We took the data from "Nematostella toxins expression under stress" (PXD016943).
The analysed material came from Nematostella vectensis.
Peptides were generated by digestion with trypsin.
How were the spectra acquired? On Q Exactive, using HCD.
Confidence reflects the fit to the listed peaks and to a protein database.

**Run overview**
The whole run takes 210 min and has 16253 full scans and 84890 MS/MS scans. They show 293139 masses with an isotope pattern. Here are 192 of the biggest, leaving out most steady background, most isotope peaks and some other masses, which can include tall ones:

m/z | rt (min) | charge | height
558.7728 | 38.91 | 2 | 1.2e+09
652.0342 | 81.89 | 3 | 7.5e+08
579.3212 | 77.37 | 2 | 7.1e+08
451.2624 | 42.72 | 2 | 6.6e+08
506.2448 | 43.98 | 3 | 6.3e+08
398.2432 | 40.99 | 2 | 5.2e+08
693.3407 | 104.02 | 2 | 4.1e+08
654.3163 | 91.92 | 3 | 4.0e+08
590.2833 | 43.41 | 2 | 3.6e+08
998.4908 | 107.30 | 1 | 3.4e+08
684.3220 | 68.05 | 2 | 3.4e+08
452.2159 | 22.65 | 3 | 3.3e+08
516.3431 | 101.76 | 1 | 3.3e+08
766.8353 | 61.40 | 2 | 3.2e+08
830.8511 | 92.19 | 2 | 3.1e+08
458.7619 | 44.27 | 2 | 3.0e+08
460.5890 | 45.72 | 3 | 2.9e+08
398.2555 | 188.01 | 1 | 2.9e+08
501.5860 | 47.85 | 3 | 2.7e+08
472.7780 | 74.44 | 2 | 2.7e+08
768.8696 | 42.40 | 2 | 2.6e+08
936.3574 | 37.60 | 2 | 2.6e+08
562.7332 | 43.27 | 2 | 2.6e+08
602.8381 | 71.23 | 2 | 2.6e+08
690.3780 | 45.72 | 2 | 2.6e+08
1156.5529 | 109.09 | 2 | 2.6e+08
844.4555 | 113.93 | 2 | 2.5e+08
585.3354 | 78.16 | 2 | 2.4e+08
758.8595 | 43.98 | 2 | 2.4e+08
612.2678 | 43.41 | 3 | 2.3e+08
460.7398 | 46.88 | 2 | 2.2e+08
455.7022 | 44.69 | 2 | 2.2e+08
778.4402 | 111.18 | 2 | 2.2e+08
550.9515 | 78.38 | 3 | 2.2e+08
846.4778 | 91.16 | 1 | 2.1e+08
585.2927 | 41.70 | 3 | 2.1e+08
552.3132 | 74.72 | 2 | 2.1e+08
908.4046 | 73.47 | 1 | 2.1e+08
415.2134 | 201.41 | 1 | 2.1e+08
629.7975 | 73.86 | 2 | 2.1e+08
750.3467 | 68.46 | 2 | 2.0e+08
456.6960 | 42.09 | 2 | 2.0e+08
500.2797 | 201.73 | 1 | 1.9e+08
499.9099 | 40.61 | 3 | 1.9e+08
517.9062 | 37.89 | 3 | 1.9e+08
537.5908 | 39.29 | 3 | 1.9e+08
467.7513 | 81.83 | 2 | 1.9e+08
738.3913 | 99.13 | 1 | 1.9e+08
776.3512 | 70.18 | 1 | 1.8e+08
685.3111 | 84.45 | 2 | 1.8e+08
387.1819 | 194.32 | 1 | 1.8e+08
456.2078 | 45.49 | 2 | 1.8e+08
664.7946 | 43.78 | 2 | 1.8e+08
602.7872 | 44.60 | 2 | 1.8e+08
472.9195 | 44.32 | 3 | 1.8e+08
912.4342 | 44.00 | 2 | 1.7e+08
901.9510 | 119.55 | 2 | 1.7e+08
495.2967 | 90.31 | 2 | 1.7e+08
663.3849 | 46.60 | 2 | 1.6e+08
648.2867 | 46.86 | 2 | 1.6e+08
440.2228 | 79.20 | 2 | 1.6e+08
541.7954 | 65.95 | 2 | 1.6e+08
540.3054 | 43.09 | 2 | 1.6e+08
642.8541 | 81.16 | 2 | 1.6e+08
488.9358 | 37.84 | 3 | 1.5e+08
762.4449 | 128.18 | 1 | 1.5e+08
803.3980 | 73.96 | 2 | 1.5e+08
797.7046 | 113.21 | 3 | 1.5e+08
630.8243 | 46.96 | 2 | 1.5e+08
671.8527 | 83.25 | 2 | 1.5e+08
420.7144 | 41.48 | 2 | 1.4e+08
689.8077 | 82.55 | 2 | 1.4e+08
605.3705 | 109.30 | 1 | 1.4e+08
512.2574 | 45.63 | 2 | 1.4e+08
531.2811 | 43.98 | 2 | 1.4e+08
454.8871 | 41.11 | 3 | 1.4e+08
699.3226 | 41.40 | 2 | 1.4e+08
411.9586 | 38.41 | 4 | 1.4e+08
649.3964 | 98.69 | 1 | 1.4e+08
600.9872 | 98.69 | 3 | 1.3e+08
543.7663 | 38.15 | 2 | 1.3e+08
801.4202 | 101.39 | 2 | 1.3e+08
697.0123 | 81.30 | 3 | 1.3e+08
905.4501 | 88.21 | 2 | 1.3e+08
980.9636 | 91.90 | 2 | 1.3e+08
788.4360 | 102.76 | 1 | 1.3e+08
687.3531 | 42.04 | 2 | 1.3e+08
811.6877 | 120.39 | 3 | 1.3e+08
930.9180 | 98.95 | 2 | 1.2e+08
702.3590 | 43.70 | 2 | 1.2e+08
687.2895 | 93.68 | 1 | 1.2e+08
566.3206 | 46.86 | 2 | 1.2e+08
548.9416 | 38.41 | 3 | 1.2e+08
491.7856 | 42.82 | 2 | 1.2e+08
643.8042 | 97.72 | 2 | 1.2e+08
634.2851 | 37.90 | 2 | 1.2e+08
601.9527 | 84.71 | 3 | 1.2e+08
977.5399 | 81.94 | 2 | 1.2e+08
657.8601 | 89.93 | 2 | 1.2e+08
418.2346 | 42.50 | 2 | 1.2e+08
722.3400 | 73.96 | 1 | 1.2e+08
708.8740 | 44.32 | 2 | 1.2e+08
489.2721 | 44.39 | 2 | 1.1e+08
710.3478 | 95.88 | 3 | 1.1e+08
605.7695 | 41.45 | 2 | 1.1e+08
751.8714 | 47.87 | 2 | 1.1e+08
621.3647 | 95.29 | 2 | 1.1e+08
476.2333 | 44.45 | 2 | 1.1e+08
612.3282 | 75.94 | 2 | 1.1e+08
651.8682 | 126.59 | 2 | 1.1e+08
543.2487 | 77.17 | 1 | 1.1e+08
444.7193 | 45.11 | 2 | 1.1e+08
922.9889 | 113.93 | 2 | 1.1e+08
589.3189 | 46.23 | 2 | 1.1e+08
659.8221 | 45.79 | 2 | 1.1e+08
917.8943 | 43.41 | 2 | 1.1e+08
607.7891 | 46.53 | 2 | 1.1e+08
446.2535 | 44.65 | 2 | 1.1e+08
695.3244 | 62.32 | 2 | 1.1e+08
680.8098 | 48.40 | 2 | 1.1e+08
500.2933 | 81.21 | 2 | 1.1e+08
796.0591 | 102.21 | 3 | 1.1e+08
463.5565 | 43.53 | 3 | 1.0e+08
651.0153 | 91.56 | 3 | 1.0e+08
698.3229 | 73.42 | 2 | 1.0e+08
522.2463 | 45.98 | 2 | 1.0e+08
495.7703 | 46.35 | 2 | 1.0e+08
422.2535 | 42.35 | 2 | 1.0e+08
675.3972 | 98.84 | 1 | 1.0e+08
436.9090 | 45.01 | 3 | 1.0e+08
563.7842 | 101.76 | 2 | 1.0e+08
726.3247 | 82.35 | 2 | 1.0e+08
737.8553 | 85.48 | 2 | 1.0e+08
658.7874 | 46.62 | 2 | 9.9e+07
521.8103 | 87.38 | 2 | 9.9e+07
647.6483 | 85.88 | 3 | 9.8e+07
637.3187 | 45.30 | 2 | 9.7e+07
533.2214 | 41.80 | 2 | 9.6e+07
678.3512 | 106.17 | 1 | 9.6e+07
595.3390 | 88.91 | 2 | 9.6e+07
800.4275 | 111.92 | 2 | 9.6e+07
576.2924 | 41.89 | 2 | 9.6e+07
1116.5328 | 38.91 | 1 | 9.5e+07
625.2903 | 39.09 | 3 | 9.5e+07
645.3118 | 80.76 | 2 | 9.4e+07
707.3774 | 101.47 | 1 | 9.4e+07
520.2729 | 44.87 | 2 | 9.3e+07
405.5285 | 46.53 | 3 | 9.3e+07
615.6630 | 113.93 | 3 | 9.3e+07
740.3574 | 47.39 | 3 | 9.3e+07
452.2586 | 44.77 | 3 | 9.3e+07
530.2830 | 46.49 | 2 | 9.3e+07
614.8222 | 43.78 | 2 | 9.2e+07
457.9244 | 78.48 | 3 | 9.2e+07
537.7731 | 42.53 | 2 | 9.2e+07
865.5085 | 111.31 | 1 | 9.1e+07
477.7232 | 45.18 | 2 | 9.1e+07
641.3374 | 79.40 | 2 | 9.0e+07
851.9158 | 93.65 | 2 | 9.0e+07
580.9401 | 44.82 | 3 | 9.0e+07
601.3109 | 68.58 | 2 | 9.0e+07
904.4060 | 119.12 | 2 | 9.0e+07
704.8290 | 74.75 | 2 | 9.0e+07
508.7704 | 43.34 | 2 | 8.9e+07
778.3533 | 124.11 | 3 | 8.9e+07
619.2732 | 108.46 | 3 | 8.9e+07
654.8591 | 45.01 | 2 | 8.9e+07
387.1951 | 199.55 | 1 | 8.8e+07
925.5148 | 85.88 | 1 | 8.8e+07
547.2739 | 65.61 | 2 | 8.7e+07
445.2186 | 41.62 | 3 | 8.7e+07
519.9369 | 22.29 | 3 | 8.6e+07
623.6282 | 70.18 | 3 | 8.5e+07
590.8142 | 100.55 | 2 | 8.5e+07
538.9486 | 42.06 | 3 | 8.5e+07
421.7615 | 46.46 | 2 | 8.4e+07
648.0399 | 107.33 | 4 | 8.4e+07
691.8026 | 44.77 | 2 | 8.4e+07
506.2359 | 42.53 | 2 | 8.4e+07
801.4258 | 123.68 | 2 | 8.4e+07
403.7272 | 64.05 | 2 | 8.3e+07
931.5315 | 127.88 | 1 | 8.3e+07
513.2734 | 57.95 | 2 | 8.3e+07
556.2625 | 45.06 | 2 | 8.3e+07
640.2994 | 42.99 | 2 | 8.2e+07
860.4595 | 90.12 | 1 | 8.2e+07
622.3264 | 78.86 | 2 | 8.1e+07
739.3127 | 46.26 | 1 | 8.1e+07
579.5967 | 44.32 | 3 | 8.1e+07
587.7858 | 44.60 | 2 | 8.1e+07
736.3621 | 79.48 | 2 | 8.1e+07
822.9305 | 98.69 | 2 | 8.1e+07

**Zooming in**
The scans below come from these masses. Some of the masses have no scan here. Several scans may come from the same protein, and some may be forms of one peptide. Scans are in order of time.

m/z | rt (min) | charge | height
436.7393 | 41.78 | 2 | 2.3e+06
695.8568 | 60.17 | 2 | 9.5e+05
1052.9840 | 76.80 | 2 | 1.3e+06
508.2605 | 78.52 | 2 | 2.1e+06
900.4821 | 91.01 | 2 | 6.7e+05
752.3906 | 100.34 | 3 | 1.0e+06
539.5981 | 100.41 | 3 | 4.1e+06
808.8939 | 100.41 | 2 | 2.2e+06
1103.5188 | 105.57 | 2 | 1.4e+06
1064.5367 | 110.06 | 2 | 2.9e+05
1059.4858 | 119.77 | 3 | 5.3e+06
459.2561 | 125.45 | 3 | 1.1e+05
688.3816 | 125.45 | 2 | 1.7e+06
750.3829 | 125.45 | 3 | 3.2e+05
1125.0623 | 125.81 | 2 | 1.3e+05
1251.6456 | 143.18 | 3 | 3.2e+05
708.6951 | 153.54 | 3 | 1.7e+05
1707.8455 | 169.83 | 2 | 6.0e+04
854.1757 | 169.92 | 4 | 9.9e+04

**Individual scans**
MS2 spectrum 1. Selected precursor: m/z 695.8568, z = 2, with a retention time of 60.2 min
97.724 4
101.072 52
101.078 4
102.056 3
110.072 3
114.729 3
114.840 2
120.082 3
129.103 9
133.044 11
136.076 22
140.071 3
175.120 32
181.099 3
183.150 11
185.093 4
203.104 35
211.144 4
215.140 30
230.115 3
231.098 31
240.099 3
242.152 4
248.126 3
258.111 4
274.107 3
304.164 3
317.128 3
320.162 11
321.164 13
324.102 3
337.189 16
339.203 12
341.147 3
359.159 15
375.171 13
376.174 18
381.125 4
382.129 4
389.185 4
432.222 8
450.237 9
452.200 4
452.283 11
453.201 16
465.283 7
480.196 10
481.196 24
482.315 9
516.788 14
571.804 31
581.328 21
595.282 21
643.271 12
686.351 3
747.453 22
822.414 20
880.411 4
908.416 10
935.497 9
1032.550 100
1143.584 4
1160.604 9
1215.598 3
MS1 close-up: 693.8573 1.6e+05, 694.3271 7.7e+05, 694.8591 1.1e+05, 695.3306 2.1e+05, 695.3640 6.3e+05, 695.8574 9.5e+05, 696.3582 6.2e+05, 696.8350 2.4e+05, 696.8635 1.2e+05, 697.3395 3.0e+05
Sequence: TEQPLQVYQER - near certain, 99%
From: Talin (NEMVEDRAFT_v1g159935, A7RL15)
Annotation:
  101.072 imm. Q
  102.056 imm. E
  136.076 imm. Y
  175.120 y1
  183.150 int(PL-CO)
  203.104 a2
  211.144 int(PL)
  230.115 int(EQ-CO)
  231.098 b2
  240.099 int(EQ-H2O)
  242.152 int(LQ)
  258.111 int(EQ)
  304.164 y2
  339.203 int(QPL)
  341.147 b3-H2O
  359.159 b3
  432.222 y3
  571.804 y9-H2O²⁺
  595.282 y4
  822.414 y6
  935.497 y7
  1032.550 y8
  1143.584 y9-NH3
  1160.604 y9

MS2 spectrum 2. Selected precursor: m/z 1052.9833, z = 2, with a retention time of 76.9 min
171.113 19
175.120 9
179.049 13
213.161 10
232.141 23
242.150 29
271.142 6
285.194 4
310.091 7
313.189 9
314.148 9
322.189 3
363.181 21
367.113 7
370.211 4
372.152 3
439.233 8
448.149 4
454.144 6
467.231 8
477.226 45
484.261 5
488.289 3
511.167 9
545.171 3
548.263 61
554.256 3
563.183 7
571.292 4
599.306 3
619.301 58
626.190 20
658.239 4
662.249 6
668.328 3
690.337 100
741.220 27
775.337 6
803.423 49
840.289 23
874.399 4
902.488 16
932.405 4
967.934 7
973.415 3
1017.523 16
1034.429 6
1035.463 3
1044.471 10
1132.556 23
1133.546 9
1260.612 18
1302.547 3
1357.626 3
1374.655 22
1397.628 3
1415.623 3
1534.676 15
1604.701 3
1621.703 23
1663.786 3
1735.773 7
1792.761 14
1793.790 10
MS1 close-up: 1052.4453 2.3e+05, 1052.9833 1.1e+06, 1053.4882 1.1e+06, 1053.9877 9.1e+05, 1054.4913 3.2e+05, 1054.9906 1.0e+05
Sequence: AVAAGNSC[Carbamidomethyl]NQDDVIAAANMGR - near certain, 99%
From: Talin (NEMVEDRAFT_v1g159935, A7RL15)
Annotation:
  171.113 b2
  175.120 y1
  213.161 int(VI)
  232.141 y2
  242.150 b3
  285.194 a4
  313.189 b4
  314.148 int(AAGN)
  363.181 y3
  370.211 b5
  467.231 b6-NH3
  477.226 y4
  484.261 b6
  548.263 y5
  554.256 b7-NH3
  571.292 b7
  619.301 y6
  690.337 y7
  803.423 y8
  902.488 y9
  932.405 y18²⁺
  967.934 y19²⁺
  973.415 b10
  1017.523 y10
  1044.471 precursor-NH3²⁺
  1132.556 y11
  1260.612 y12
  1302.547 b13
  1357.626 y13-NH3
  1374.655 y13
  1397.628 b14-H2O
  1415.623 b14
  1534.676 y14
  1604.701 y15-NH3
  1621.703 y15
  1735.773 y16
  1792.761 y17

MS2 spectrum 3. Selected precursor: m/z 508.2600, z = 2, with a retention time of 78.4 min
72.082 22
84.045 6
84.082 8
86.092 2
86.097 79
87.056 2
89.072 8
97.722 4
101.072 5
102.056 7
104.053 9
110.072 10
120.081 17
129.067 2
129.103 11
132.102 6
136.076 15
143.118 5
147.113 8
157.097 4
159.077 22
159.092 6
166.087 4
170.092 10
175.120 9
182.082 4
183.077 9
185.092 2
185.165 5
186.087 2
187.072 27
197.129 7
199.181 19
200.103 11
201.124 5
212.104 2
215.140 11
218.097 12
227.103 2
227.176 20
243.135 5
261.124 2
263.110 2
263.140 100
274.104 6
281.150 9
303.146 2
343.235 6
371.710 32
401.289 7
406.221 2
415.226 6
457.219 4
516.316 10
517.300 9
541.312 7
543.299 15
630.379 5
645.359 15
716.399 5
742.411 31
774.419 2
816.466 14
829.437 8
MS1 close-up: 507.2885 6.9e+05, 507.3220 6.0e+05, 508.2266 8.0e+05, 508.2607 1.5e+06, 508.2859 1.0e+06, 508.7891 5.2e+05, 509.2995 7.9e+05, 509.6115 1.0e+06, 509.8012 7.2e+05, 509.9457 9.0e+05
Sequence: DASPEDLIR - near certain, 99%
From: Talin (NEMVEDRAFT_v1g159935, A7RL15)
Annotation:
  84.045 imm. E-H2O
  86.097 imm. L/I
  102.056 imm. E
  159.077 a2
  175.120 y1
  187.072 b2
  274.104 b3
  371.710 y6²⁺
  401.289 y3
  406.221 y7-H2O²⁺
  415.226 y7²⁺
  516.316 y4
  645.359 y5
  742.411 y6
  829.437 y7

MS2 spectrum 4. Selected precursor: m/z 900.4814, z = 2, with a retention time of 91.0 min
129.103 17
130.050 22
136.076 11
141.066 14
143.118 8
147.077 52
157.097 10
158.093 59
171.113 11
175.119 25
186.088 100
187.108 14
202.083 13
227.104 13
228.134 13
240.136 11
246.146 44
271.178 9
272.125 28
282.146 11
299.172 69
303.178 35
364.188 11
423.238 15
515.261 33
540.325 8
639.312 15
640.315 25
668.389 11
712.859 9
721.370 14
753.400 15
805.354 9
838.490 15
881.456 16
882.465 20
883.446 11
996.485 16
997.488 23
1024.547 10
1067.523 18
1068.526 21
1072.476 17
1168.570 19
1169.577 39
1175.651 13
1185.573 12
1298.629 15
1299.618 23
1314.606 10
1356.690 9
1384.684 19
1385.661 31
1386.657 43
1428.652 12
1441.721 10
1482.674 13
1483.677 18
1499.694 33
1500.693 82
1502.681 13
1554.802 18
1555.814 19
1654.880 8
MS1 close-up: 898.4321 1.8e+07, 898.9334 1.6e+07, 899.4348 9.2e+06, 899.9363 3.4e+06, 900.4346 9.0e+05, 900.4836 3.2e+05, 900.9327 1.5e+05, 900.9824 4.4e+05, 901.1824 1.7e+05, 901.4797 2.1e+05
Sequence: IRNGVQGLGESC[Carbamidomethyl]IGLVQ - near certain, 99%
From: Talin (NEMVEDRAFT_v1g159935, A7RL15)
Annotation:
  130.050 y1-NH3
  147.077 y1
  228.134 y2-H2O
  246.146 y2
  423.238 b4-H2O
  540.325 b5
  668.389 b6
  712.859 b14-NH3²⁺
  721.370 b14²⁺
  838.490 b8
  1024.547 b10
  1384.684 b13
  1441.721 b14
  1554.802 b15
  1555.814 b15+i

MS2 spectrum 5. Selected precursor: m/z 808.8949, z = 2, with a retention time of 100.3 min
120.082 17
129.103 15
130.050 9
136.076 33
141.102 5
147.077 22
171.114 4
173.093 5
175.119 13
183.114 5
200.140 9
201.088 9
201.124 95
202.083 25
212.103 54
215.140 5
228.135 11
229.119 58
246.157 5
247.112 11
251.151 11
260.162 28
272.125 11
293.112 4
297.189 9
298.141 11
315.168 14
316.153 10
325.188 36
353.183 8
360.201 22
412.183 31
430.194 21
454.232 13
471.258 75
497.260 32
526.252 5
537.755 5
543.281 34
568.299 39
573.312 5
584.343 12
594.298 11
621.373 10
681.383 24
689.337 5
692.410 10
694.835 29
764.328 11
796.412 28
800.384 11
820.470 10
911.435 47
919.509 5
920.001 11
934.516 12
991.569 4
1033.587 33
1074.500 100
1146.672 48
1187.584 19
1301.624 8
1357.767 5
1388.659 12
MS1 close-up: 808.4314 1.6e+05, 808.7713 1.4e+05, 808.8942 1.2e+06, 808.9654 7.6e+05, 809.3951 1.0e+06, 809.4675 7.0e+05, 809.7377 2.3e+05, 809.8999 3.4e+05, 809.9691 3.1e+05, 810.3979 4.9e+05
Sequence: DISNLYDDIAHNAR - near certain, 99%
From: Talin (NEMVEDRAFT_v1g159935, A7RL15)
Annotation:
  136.076 imm. Y
  175.119 y1
  200.140 int(NL-CO)
  201.124 a2
  202.083 int(SN)
  228.135 int(NL)
  229.119 b2
  246.157 y2
  298.141 b3-H2O
  315.168 int(ISN)
  316.153 b3
  360.201 y3
  412.183 b4-H2O
  430.194 b4
  497.260 y4
  526.252 b5-NH3
  537.755 y9²⁺
  543.281 b5
  568.299 y5
  594.298 y10²⁺
  681.383 y6
  694.835 y12²⁺
  796.412 y7
  800.384 precursor-NH3²⁺
  911.435 y8
  1074.500 y9
  1187.584 y10
  1301.624 y11
  1388.659 y12

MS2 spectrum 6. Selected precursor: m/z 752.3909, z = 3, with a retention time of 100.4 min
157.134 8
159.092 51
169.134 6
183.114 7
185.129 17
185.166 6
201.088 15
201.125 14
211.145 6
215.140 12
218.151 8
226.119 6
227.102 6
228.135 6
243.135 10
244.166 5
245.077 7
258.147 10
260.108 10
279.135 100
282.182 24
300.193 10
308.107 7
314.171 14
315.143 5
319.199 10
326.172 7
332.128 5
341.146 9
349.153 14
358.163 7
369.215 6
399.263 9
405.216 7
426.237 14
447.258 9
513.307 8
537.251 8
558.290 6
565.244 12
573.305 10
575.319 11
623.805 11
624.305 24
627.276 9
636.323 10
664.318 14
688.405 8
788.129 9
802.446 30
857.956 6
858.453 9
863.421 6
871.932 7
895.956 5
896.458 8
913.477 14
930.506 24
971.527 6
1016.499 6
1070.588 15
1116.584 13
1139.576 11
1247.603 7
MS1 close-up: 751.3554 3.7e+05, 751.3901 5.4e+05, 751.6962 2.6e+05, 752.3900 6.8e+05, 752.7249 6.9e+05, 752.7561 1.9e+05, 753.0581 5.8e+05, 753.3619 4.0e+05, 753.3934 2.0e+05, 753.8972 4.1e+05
Sequence: LSVVNPQDTNAWQNLQQTAK - near certain, 99%
From: Talin (NEMVEDRAFT_v1g159935, A7RL15)
Annotation:
  159.092 imm. W
  183.114 b2-H2O
  201.125 b2
  218.151 y2
  282.182 b3-H2O
  300.193 b3
  319.199 y3
  341.146 int(PQD)
  399.263 b4
  447.258 y4
  513.307 b5
  558.290 y5-NH3
  575.319 y5
  627.276 int(PQDTNA)
  688.405 y6
  802.446 y7
  863.421 y15-NH3²⁺
  871.932 y15²⁺
  913.477 y8-NH3
  930.506 y8
  1116.584 y9
  1139.576 b11

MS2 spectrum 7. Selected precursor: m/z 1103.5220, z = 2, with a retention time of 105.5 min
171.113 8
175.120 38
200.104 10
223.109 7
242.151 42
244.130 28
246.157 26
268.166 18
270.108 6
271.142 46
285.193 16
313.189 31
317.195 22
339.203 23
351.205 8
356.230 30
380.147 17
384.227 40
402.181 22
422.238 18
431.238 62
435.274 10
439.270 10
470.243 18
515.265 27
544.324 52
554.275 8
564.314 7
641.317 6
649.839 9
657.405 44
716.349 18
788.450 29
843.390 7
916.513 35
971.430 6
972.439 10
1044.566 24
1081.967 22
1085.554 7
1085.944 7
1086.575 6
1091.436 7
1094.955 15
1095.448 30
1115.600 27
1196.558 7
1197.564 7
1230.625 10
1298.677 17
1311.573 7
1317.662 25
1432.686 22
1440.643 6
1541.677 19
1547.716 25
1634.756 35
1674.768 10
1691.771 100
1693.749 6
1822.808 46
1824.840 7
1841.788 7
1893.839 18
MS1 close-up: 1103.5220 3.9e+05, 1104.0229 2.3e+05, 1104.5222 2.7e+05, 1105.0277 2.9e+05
Sequence: LGAAAMGSDDSDAQQMLLNAAR - near certain, 99%
From: Talin (NEMVEDRAFT_v1g159935, A7RL15)
Annotation:
  171.113 b2
  175.120 y1
  200.104 int(AQ)
  242.151 b3
  246.157 y2
  271.142 int(GAAA)
  285.193 a4
  313.189 b4
  317.195 y3
  356.230 a5
  384.227 b5
  431.238 y4
  515.265 b6
  544.324 y5
  554.275 b7-H2O
  641.317 b8-H2O
  657.405 y6
  788.450 y7
  916.513 y8
  1044.566 y9
  1091.436 b12
  1115.600 y10
  1230.625 y11
  1317.662 y12
  1432.686 y13
  1547.716 y14
  1634.756 y15
  1674.768 y16-NH3
  1691.771 y16
  1822.808 y17
  1893.839 y18

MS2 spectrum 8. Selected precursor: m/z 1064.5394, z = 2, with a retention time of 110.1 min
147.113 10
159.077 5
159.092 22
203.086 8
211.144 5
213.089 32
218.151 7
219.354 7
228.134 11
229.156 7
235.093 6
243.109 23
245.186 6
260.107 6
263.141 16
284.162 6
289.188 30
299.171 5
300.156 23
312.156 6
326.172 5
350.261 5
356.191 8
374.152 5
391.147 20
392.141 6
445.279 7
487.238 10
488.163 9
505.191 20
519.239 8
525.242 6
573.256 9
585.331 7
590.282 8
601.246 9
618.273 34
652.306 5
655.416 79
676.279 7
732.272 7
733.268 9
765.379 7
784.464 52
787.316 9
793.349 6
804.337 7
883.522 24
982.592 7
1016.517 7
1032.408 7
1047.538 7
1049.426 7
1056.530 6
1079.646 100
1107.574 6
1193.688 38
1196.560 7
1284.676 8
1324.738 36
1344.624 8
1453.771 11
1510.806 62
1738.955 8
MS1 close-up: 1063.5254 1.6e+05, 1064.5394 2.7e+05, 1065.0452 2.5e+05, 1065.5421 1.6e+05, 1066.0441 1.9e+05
Sequence: MMQNLGEMNPVVEPLGVAAK - near certain, 99%
From: Talin (NEMVEDRAFT_v1g159935, A7RL15)
Annotation:
  147.113 y1
  211.144 int(PL)
  218.151 y2
  228.134 int(NL)
  235.093 a2
  243.109 int(QN)
  260.107 int(MQ)
  289.188 y3
  299.171 int(GVAA)
  300.156 int(LGE)
  326.172 int(VEP)
  356.191 int(QNL)
  374.152 int(MQN)
  391.147 b3
  445.279 y5
  487.238 int(MQNL)
  488.163 b4-NH3
  505.191 b4
  590.282 a5
  601.246 b5-NH3
  618.273 b5
  655.416 y7
  784.464 y8
  787.316 b7-NH3
  804.337 b7
  883.522 y9
  982.592 y10
  1032.408 b9-NH3
  1049.426 b9
  1079.646 y11
  1193.688 y12
  1324.738 y13
  1344.624 b12
  1453.771 y14
  1510.806 y15

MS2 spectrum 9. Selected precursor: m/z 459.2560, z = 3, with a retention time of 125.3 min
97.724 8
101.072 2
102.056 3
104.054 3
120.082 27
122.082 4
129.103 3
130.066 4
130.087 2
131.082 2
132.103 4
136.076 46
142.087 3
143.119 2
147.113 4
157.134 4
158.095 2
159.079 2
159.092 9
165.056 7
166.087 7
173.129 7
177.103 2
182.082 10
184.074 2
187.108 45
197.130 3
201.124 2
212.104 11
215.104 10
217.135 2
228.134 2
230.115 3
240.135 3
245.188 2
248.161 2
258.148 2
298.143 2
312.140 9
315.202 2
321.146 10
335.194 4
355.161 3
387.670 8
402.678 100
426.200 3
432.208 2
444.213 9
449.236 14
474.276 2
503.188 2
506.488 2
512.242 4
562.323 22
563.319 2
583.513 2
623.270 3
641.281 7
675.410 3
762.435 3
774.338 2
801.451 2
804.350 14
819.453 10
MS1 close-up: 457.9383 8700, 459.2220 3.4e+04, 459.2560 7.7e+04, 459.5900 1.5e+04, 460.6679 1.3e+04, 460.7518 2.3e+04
Sequence: DVASALGSLINSTK - near certain, 99%
From: Talin (NEMVEDRAFT_v1g159935, A7RL15)
Annotation:
  129.103 y1-H2O
  130.087 y1-NH3
  147.113 y1
  159.092 y3-H2O²⁺
  187.108 a2
  212.104 int(ASA-H2O)
  215.104 b2
  230.115 int(ASA)
  248.161 y2
  258.148 a3
  335.194 y3
  355.161 b4-H2O
  426.200 b5-H2O
  432.208 y4-NH3
  444.213 b5
  449.236 y4
  562.323 y5
  675.410 y6
  762.435 y7
  801.451 y8-H2O
  819.453 y8

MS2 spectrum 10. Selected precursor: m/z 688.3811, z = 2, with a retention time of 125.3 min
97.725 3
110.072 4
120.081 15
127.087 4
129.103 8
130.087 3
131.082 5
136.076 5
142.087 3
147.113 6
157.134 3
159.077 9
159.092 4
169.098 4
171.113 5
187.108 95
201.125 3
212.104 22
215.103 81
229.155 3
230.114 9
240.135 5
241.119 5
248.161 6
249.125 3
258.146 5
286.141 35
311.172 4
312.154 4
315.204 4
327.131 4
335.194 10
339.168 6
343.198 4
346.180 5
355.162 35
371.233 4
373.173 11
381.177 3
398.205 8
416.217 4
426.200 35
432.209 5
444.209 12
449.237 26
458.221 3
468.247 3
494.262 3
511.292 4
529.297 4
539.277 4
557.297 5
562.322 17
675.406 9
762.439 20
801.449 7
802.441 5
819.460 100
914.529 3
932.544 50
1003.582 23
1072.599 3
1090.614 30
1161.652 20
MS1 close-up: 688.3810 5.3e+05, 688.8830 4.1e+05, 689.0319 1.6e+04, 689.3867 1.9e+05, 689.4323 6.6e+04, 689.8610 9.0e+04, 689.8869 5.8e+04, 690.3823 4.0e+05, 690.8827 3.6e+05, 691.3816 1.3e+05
Same neutral mass as scan 9, at another charge and at about the same time. Recurring here: scan 9's y1, y2, y3, y4, y5, y6, y7 and y8.
Sequence: DVASALGSLINSTK - near certain, 99%
From: Talin (NEMVEDRAFT_v1g159935, A7RL15)
Annotation:
  129.103 y1-H2O
  130.087 y1-NH3
  131.082 int(AS-CO)
  147.113 y1
  159.077 int(AS)
  171.113 int(VA)
  187.108 a2
  201.125 int(SL)
  212.104 int(ASA-H2O)
  215.103 b2
  230.114 int(ASA)
  248.161 y2
  258.146 a3
  286.141 b3
  335.194 y3
  343.198 int(ASAL)
  355.162 b4-H2O
  371.233 int(LGSL)
  373.173 b4
  416.217 a5
  426.200 b5-H2O
  432.209 y4-NH3
  444.209 b5
  449.237 y4
  529.297 a6
  557.297 b6
  562.322 y5
  675.406 y6
  762.439 y7
  801.449 y8-H2O
  802.441 y8-NH3
  819.460 y8
  914.529 y9-H2O
  932.544 y9
  1003.582 y10
  1072.599 y11-H2O
  1090.614 y11
  1161.652 y12

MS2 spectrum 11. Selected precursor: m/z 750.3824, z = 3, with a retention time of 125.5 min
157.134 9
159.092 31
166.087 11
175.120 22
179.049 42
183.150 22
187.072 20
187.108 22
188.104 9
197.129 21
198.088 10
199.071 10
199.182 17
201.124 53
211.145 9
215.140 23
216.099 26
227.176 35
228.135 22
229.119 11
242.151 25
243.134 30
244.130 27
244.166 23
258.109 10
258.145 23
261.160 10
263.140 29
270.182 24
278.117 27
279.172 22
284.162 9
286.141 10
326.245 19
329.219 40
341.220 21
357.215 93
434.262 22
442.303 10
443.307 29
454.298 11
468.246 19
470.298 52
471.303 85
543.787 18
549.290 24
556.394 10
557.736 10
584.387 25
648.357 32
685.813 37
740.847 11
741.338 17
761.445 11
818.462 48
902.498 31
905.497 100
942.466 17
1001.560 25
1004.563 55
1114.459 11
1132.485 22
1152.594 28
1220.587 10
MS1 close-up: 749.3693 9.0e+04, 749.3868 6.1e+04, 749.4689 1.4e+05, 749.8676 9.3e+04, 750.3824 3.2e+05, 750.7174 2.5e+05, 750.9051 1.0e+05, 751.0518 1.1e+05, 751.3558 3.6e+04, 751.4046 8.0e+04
Sequence: NTIEQDASESGIVSGLVDSISK - very likely, 90%
From: Talin (NEMVEDRAFT_v1g159935, A7RL15)
Annotation:
  188.104 a2
  198.088 b2-H2O
  199.071 b2-NH3
  216.099 b2
  244.130 int(VSG)
  258.145 int(SGI)
  270.182 int(GIV)
  329.219 y3-H2O
  357.215 int(SGIV)
  434.262 y4
  549.290 y5
  648.357 y6
  761.445 y7
  818.462 y8
  905.497 y9
  1004.563 y10
  1114.459 b11-H2O
  1132.485 b11

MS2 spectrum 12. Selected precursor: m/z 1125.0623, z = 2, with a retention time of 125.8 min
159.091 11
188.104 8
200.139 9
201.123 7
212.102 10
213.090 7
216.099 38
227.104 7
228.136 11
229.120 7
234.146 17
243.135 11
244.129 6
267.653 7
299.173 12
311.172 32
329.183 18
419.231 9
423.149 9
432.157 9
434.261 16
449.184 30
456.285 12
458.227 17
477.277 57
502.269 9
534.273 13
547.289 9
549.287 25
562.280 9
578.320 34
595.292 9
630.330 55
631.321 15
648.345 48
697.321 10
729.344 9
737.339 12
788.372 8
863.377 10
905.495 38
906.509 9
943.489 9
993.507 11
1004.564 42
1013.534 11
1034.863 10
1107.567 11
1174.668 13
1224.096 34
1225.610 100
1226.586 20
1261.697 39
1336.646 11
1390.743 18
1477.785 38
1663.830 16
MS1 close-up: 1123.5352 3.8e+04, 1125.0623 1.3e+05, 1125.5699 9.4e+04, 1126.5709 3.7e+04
Same neutral mass as scan 11, at another charge and at about the same time. The peaks in common include that scan's b2, y4, y5, y6, y9 and y10.
Sequence: NTIEQDASESGIVSGLVDSISK - very likely, 90%
From: Talin (NEMVEDRAFT_v1g159935, A7RL15)
Annotation:
  188.104 a2
  201.123 int(SI)
  216.099 b2
  234.146 y2
  243.135 int(IE)
  244.129 int(VSG)
  311.172 b3-H2O
  329.183 b3
  434.261 y4
  458.227 b4
  549.287 y5
  631.321 y6-NH3
  648.345 y6
  905.495 y9
  1004.564 y10
  1174.668 y12
  1261.697 y13
  1390.743 y14
  1477.785 y15
  1663.830 y17

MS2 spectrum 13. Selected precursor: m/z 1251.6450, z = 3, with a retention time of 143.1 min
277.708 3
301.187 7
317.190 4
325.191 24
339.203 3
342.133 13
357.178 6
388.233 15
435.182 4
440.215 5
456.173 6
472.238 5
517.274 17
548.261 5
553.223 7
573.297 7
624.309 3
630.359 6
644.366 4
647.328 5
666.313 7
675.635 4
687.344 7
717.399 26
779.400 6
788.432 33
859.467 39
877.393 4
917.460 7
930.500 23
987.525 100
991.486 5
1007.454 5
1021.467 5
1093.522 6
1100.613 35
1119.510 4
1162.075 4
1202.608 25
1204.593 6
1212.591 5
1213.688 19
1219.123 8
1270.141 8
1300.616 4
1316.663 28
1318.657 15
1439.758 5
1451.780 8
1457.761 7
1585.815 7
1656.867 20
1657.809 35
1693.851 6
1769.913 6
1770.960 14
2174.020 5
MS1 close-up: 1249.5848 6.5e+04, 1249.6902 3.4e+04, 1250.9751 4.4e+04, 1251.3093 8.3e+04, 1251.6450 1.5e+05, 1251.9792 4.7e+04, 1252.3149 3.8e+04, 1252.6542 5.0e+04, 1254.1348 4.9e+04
Sequence: TAETLKGSEWVNPEDPNIIAENELLGAAASIEAAAR picked at isotope +2 - near certain, 98%
From: Talin (NEMVEDRAFT_v1g159935, A7RL15)
Annotation:
  317.190 y3
  325.191 int(PNI)
  342.133 int(PED)
  357.178 int(NEL)
  388.233 y4
  440.215 int(VNPE)
  456.173 int(NPED)
  517.274 y5
  553.223 int(PEDPN)
  630.359 y6
  644.366 b6
  666.313 int(PEDPNI)
  717.399 y7
  788.432 y8
  859.467 y9
  917.460 b9
  930.500 y10
  987.525 y11
  991.486 b18²⁺
  1100.613 y12
  1202.608 b11
  1213.688 y13
  1316.663 b12
  1439.758 y15-NH3
  1585.815 y16
  1656.867 y17
  1769.913 y18

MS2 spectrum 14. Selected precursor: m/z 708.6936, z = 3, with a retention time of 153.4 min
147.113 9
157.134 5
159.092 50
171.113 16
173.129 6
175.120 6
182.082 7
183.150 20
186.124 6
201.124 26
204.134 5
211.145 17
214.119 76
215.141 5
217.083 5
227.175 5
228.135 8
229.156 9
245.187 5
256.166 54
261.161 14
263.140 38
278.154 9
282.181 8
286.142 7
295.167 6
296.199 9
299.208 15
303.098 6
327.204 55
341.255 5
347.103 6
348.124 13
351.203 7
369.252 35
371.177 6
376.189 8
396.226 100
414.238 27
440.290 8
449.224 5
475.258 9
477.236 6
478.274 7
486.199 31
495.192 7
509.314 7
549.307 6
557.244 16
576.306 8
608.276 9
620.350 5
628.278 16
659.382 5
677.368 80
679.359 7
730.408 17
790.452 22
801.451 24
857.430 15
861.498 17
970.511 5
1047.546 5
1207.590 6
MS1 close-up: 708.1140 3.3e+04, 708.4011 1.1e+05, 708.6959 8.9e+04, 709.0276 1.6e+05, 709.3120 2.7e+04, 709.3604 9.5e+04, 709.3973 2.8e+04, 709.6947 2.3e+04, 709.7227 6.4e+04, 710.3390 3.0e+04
Sequence: MTDFLVPLC[Carbamidomethyl]DAAIGAASLMK - near certain, 99%
From: Talin (NEMVEDRAFT_v1g159935, A7RL15)
Annotation:
  147.113 y1
  278.154 y2
  348.124 b3
  478.274 y4
  495.192 b4
  549.307 y5
  608.276 b5
  620.350 y6
  677.368 y7
  790.452 y8
  861.498 y9
  1047.546 y11
  1207.590 y12

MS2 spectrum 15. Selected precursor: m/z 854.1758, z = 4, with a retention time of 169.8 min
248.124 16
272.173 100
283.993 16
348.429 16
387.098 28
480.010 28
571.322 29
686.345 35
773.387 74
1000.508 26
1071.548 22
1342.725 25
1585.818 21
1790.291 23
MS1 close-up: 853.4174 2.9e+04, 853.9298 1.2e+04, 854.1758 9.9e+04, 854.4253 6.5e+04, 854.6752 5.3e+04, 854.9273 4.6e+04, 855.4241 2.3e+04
Sequence: EC[Carbamidomethyl]DLAIEDINTVINNLDQASLANISDGLEPR picked at isotope +1 - toss-up, 50%
From: Talin (NEMVEDRAFT_v1g159935, A7RL15), if the peptide is right
Annotation:
  272.173 y2
  387.098 b3-H2O
  571.322 y5
  686.345 y6
  773.387 y7
  1000.508 y9
  1071.548 y10

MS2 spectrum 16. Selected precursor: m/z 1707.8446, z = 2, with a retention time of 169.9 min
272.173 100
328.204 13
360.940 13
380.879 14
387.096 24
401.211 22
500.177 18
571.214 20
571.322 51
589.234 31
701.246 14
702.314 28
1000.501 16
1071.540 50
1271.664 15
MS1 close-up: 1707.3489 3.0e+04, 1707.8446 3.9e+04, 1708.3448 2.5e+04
Sequence: EC[Carbamidomethyl]DLAIEDINTVINNLDQASLANISDGLEPR picked at isotope +2 - likely, 70% / EC[Carbamidomethyl]DLAIEDINTVINN[Deamidated]LDQASLANISDGLEPR picked at isotope +1 - long shot, 5% / EC[Carbamidomethyl]DLAIEDIN[Deamidated]TVINNLDQASLANISDGLEPR picked at isotope +1 - long shot, 5% / EC[Carbamidomethyl]DLAIEDINTVIN[Deamidated]NLDQASLANISDGLEPR picked at isotope +1 - long shot, 5%
Either deamidation, or the instrument picked a heavier isotope.
From: Talin (NEMVEDRAFT_v1g159935, A7RL15)
Annotation, assuming the first:
  272.173 y2
  387.096 b3-H2O
  401.211 y3
  500.177 b4-H2O
  571.214 b5-H2O
  571.322 y5
  589.234 b5
  702.314 b6
  1000.501 y9
  1071.540 y10
  1271.664 y12

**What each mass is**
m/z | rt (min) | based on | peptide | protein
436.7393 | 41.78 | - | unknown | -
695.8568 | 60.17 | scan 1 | TEQPLQVYQER | Talin (A7RL15)
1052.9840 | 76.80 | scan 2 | AVAAGNSC[Carbamidomethyl]NQDDVIAAANMGR | Talin (A7RL15)
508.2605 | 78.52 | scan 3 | DASPEDLIR | Talin (A7RL15)
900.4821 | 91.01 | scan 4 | IRNGVQGLGESC[Carbamidomethyl]IGLVQ | Talin (A7RL15)
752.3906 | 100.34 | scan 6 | LSVVNPQDTNAWQNLQQTAK | Talin (A7RL15)
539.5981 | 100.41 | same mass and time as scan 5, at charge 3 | DISNLYDDIAHNAR | Talin (A7RL15)
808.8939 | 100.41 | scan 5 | DISNLYDDIAHNAR | Talin (A7RL15)
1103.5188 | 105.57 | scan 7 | LGAAAMGSDDSDAQQMLLNAAR | Talin (A7RL15)
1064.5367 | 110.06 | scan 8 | MMQNLGEMNPVVEPLGVAAK | Talin (A7RL15)
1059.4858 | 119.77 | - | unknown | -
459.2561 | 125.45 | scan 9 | DVASALGSLINSTK | Talin (A7RL15)
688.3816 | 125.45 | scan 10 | DVASALGSLINSTK | Talin (A7RL15)
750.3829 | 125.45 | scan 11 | NTIEQDASESGIVSGLVDSISK | Talin (A7RL15)
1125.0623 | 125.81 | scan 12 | NTIEQDASESGIVSGLVDSISK | Talin (A7RL15)
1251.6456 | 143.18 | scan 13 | TAETLKGSEWVNPEDPNIIAENELLGAAASIEAAAR picked at isotope +2 | Talin (A7RL15)
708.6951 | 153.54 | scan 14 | MTDFLVPLC[Carbamidomethyl]DAAIGAASLMK | Talin (A7RL15)
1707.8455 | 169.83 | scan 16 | EC[Carbamidomethyl]DLAIEDINTVINNLDQASLANISDGLEPR picked at isotope +2 (uncertain) | Talin (A7RL15)
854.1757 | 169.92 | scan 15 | EC[Carbamidomethyl]DLAIEDINTVINNLDQASLANISDGLEPR picked at isotope +1 (uncertain) | Talin (A7RL15), if the peptide is right

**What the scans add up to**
- Scans 1, 2, 3, 4, 5, 6, 7, 8, 9, 10, 11, 12, 13, 14 and 16: 13 peptides of Talin (NEMVEDRAFT_v1g159935, A7RL15). These scans cover residues 1635-1654, 1676-1737, 1750-1769, 1827-1848, 1907-1920, 1935-1951, 2084-2119, 2189-2197, 2209-2229 and 2305-2340 of its 2506 residues. Scan 15 may belong here too.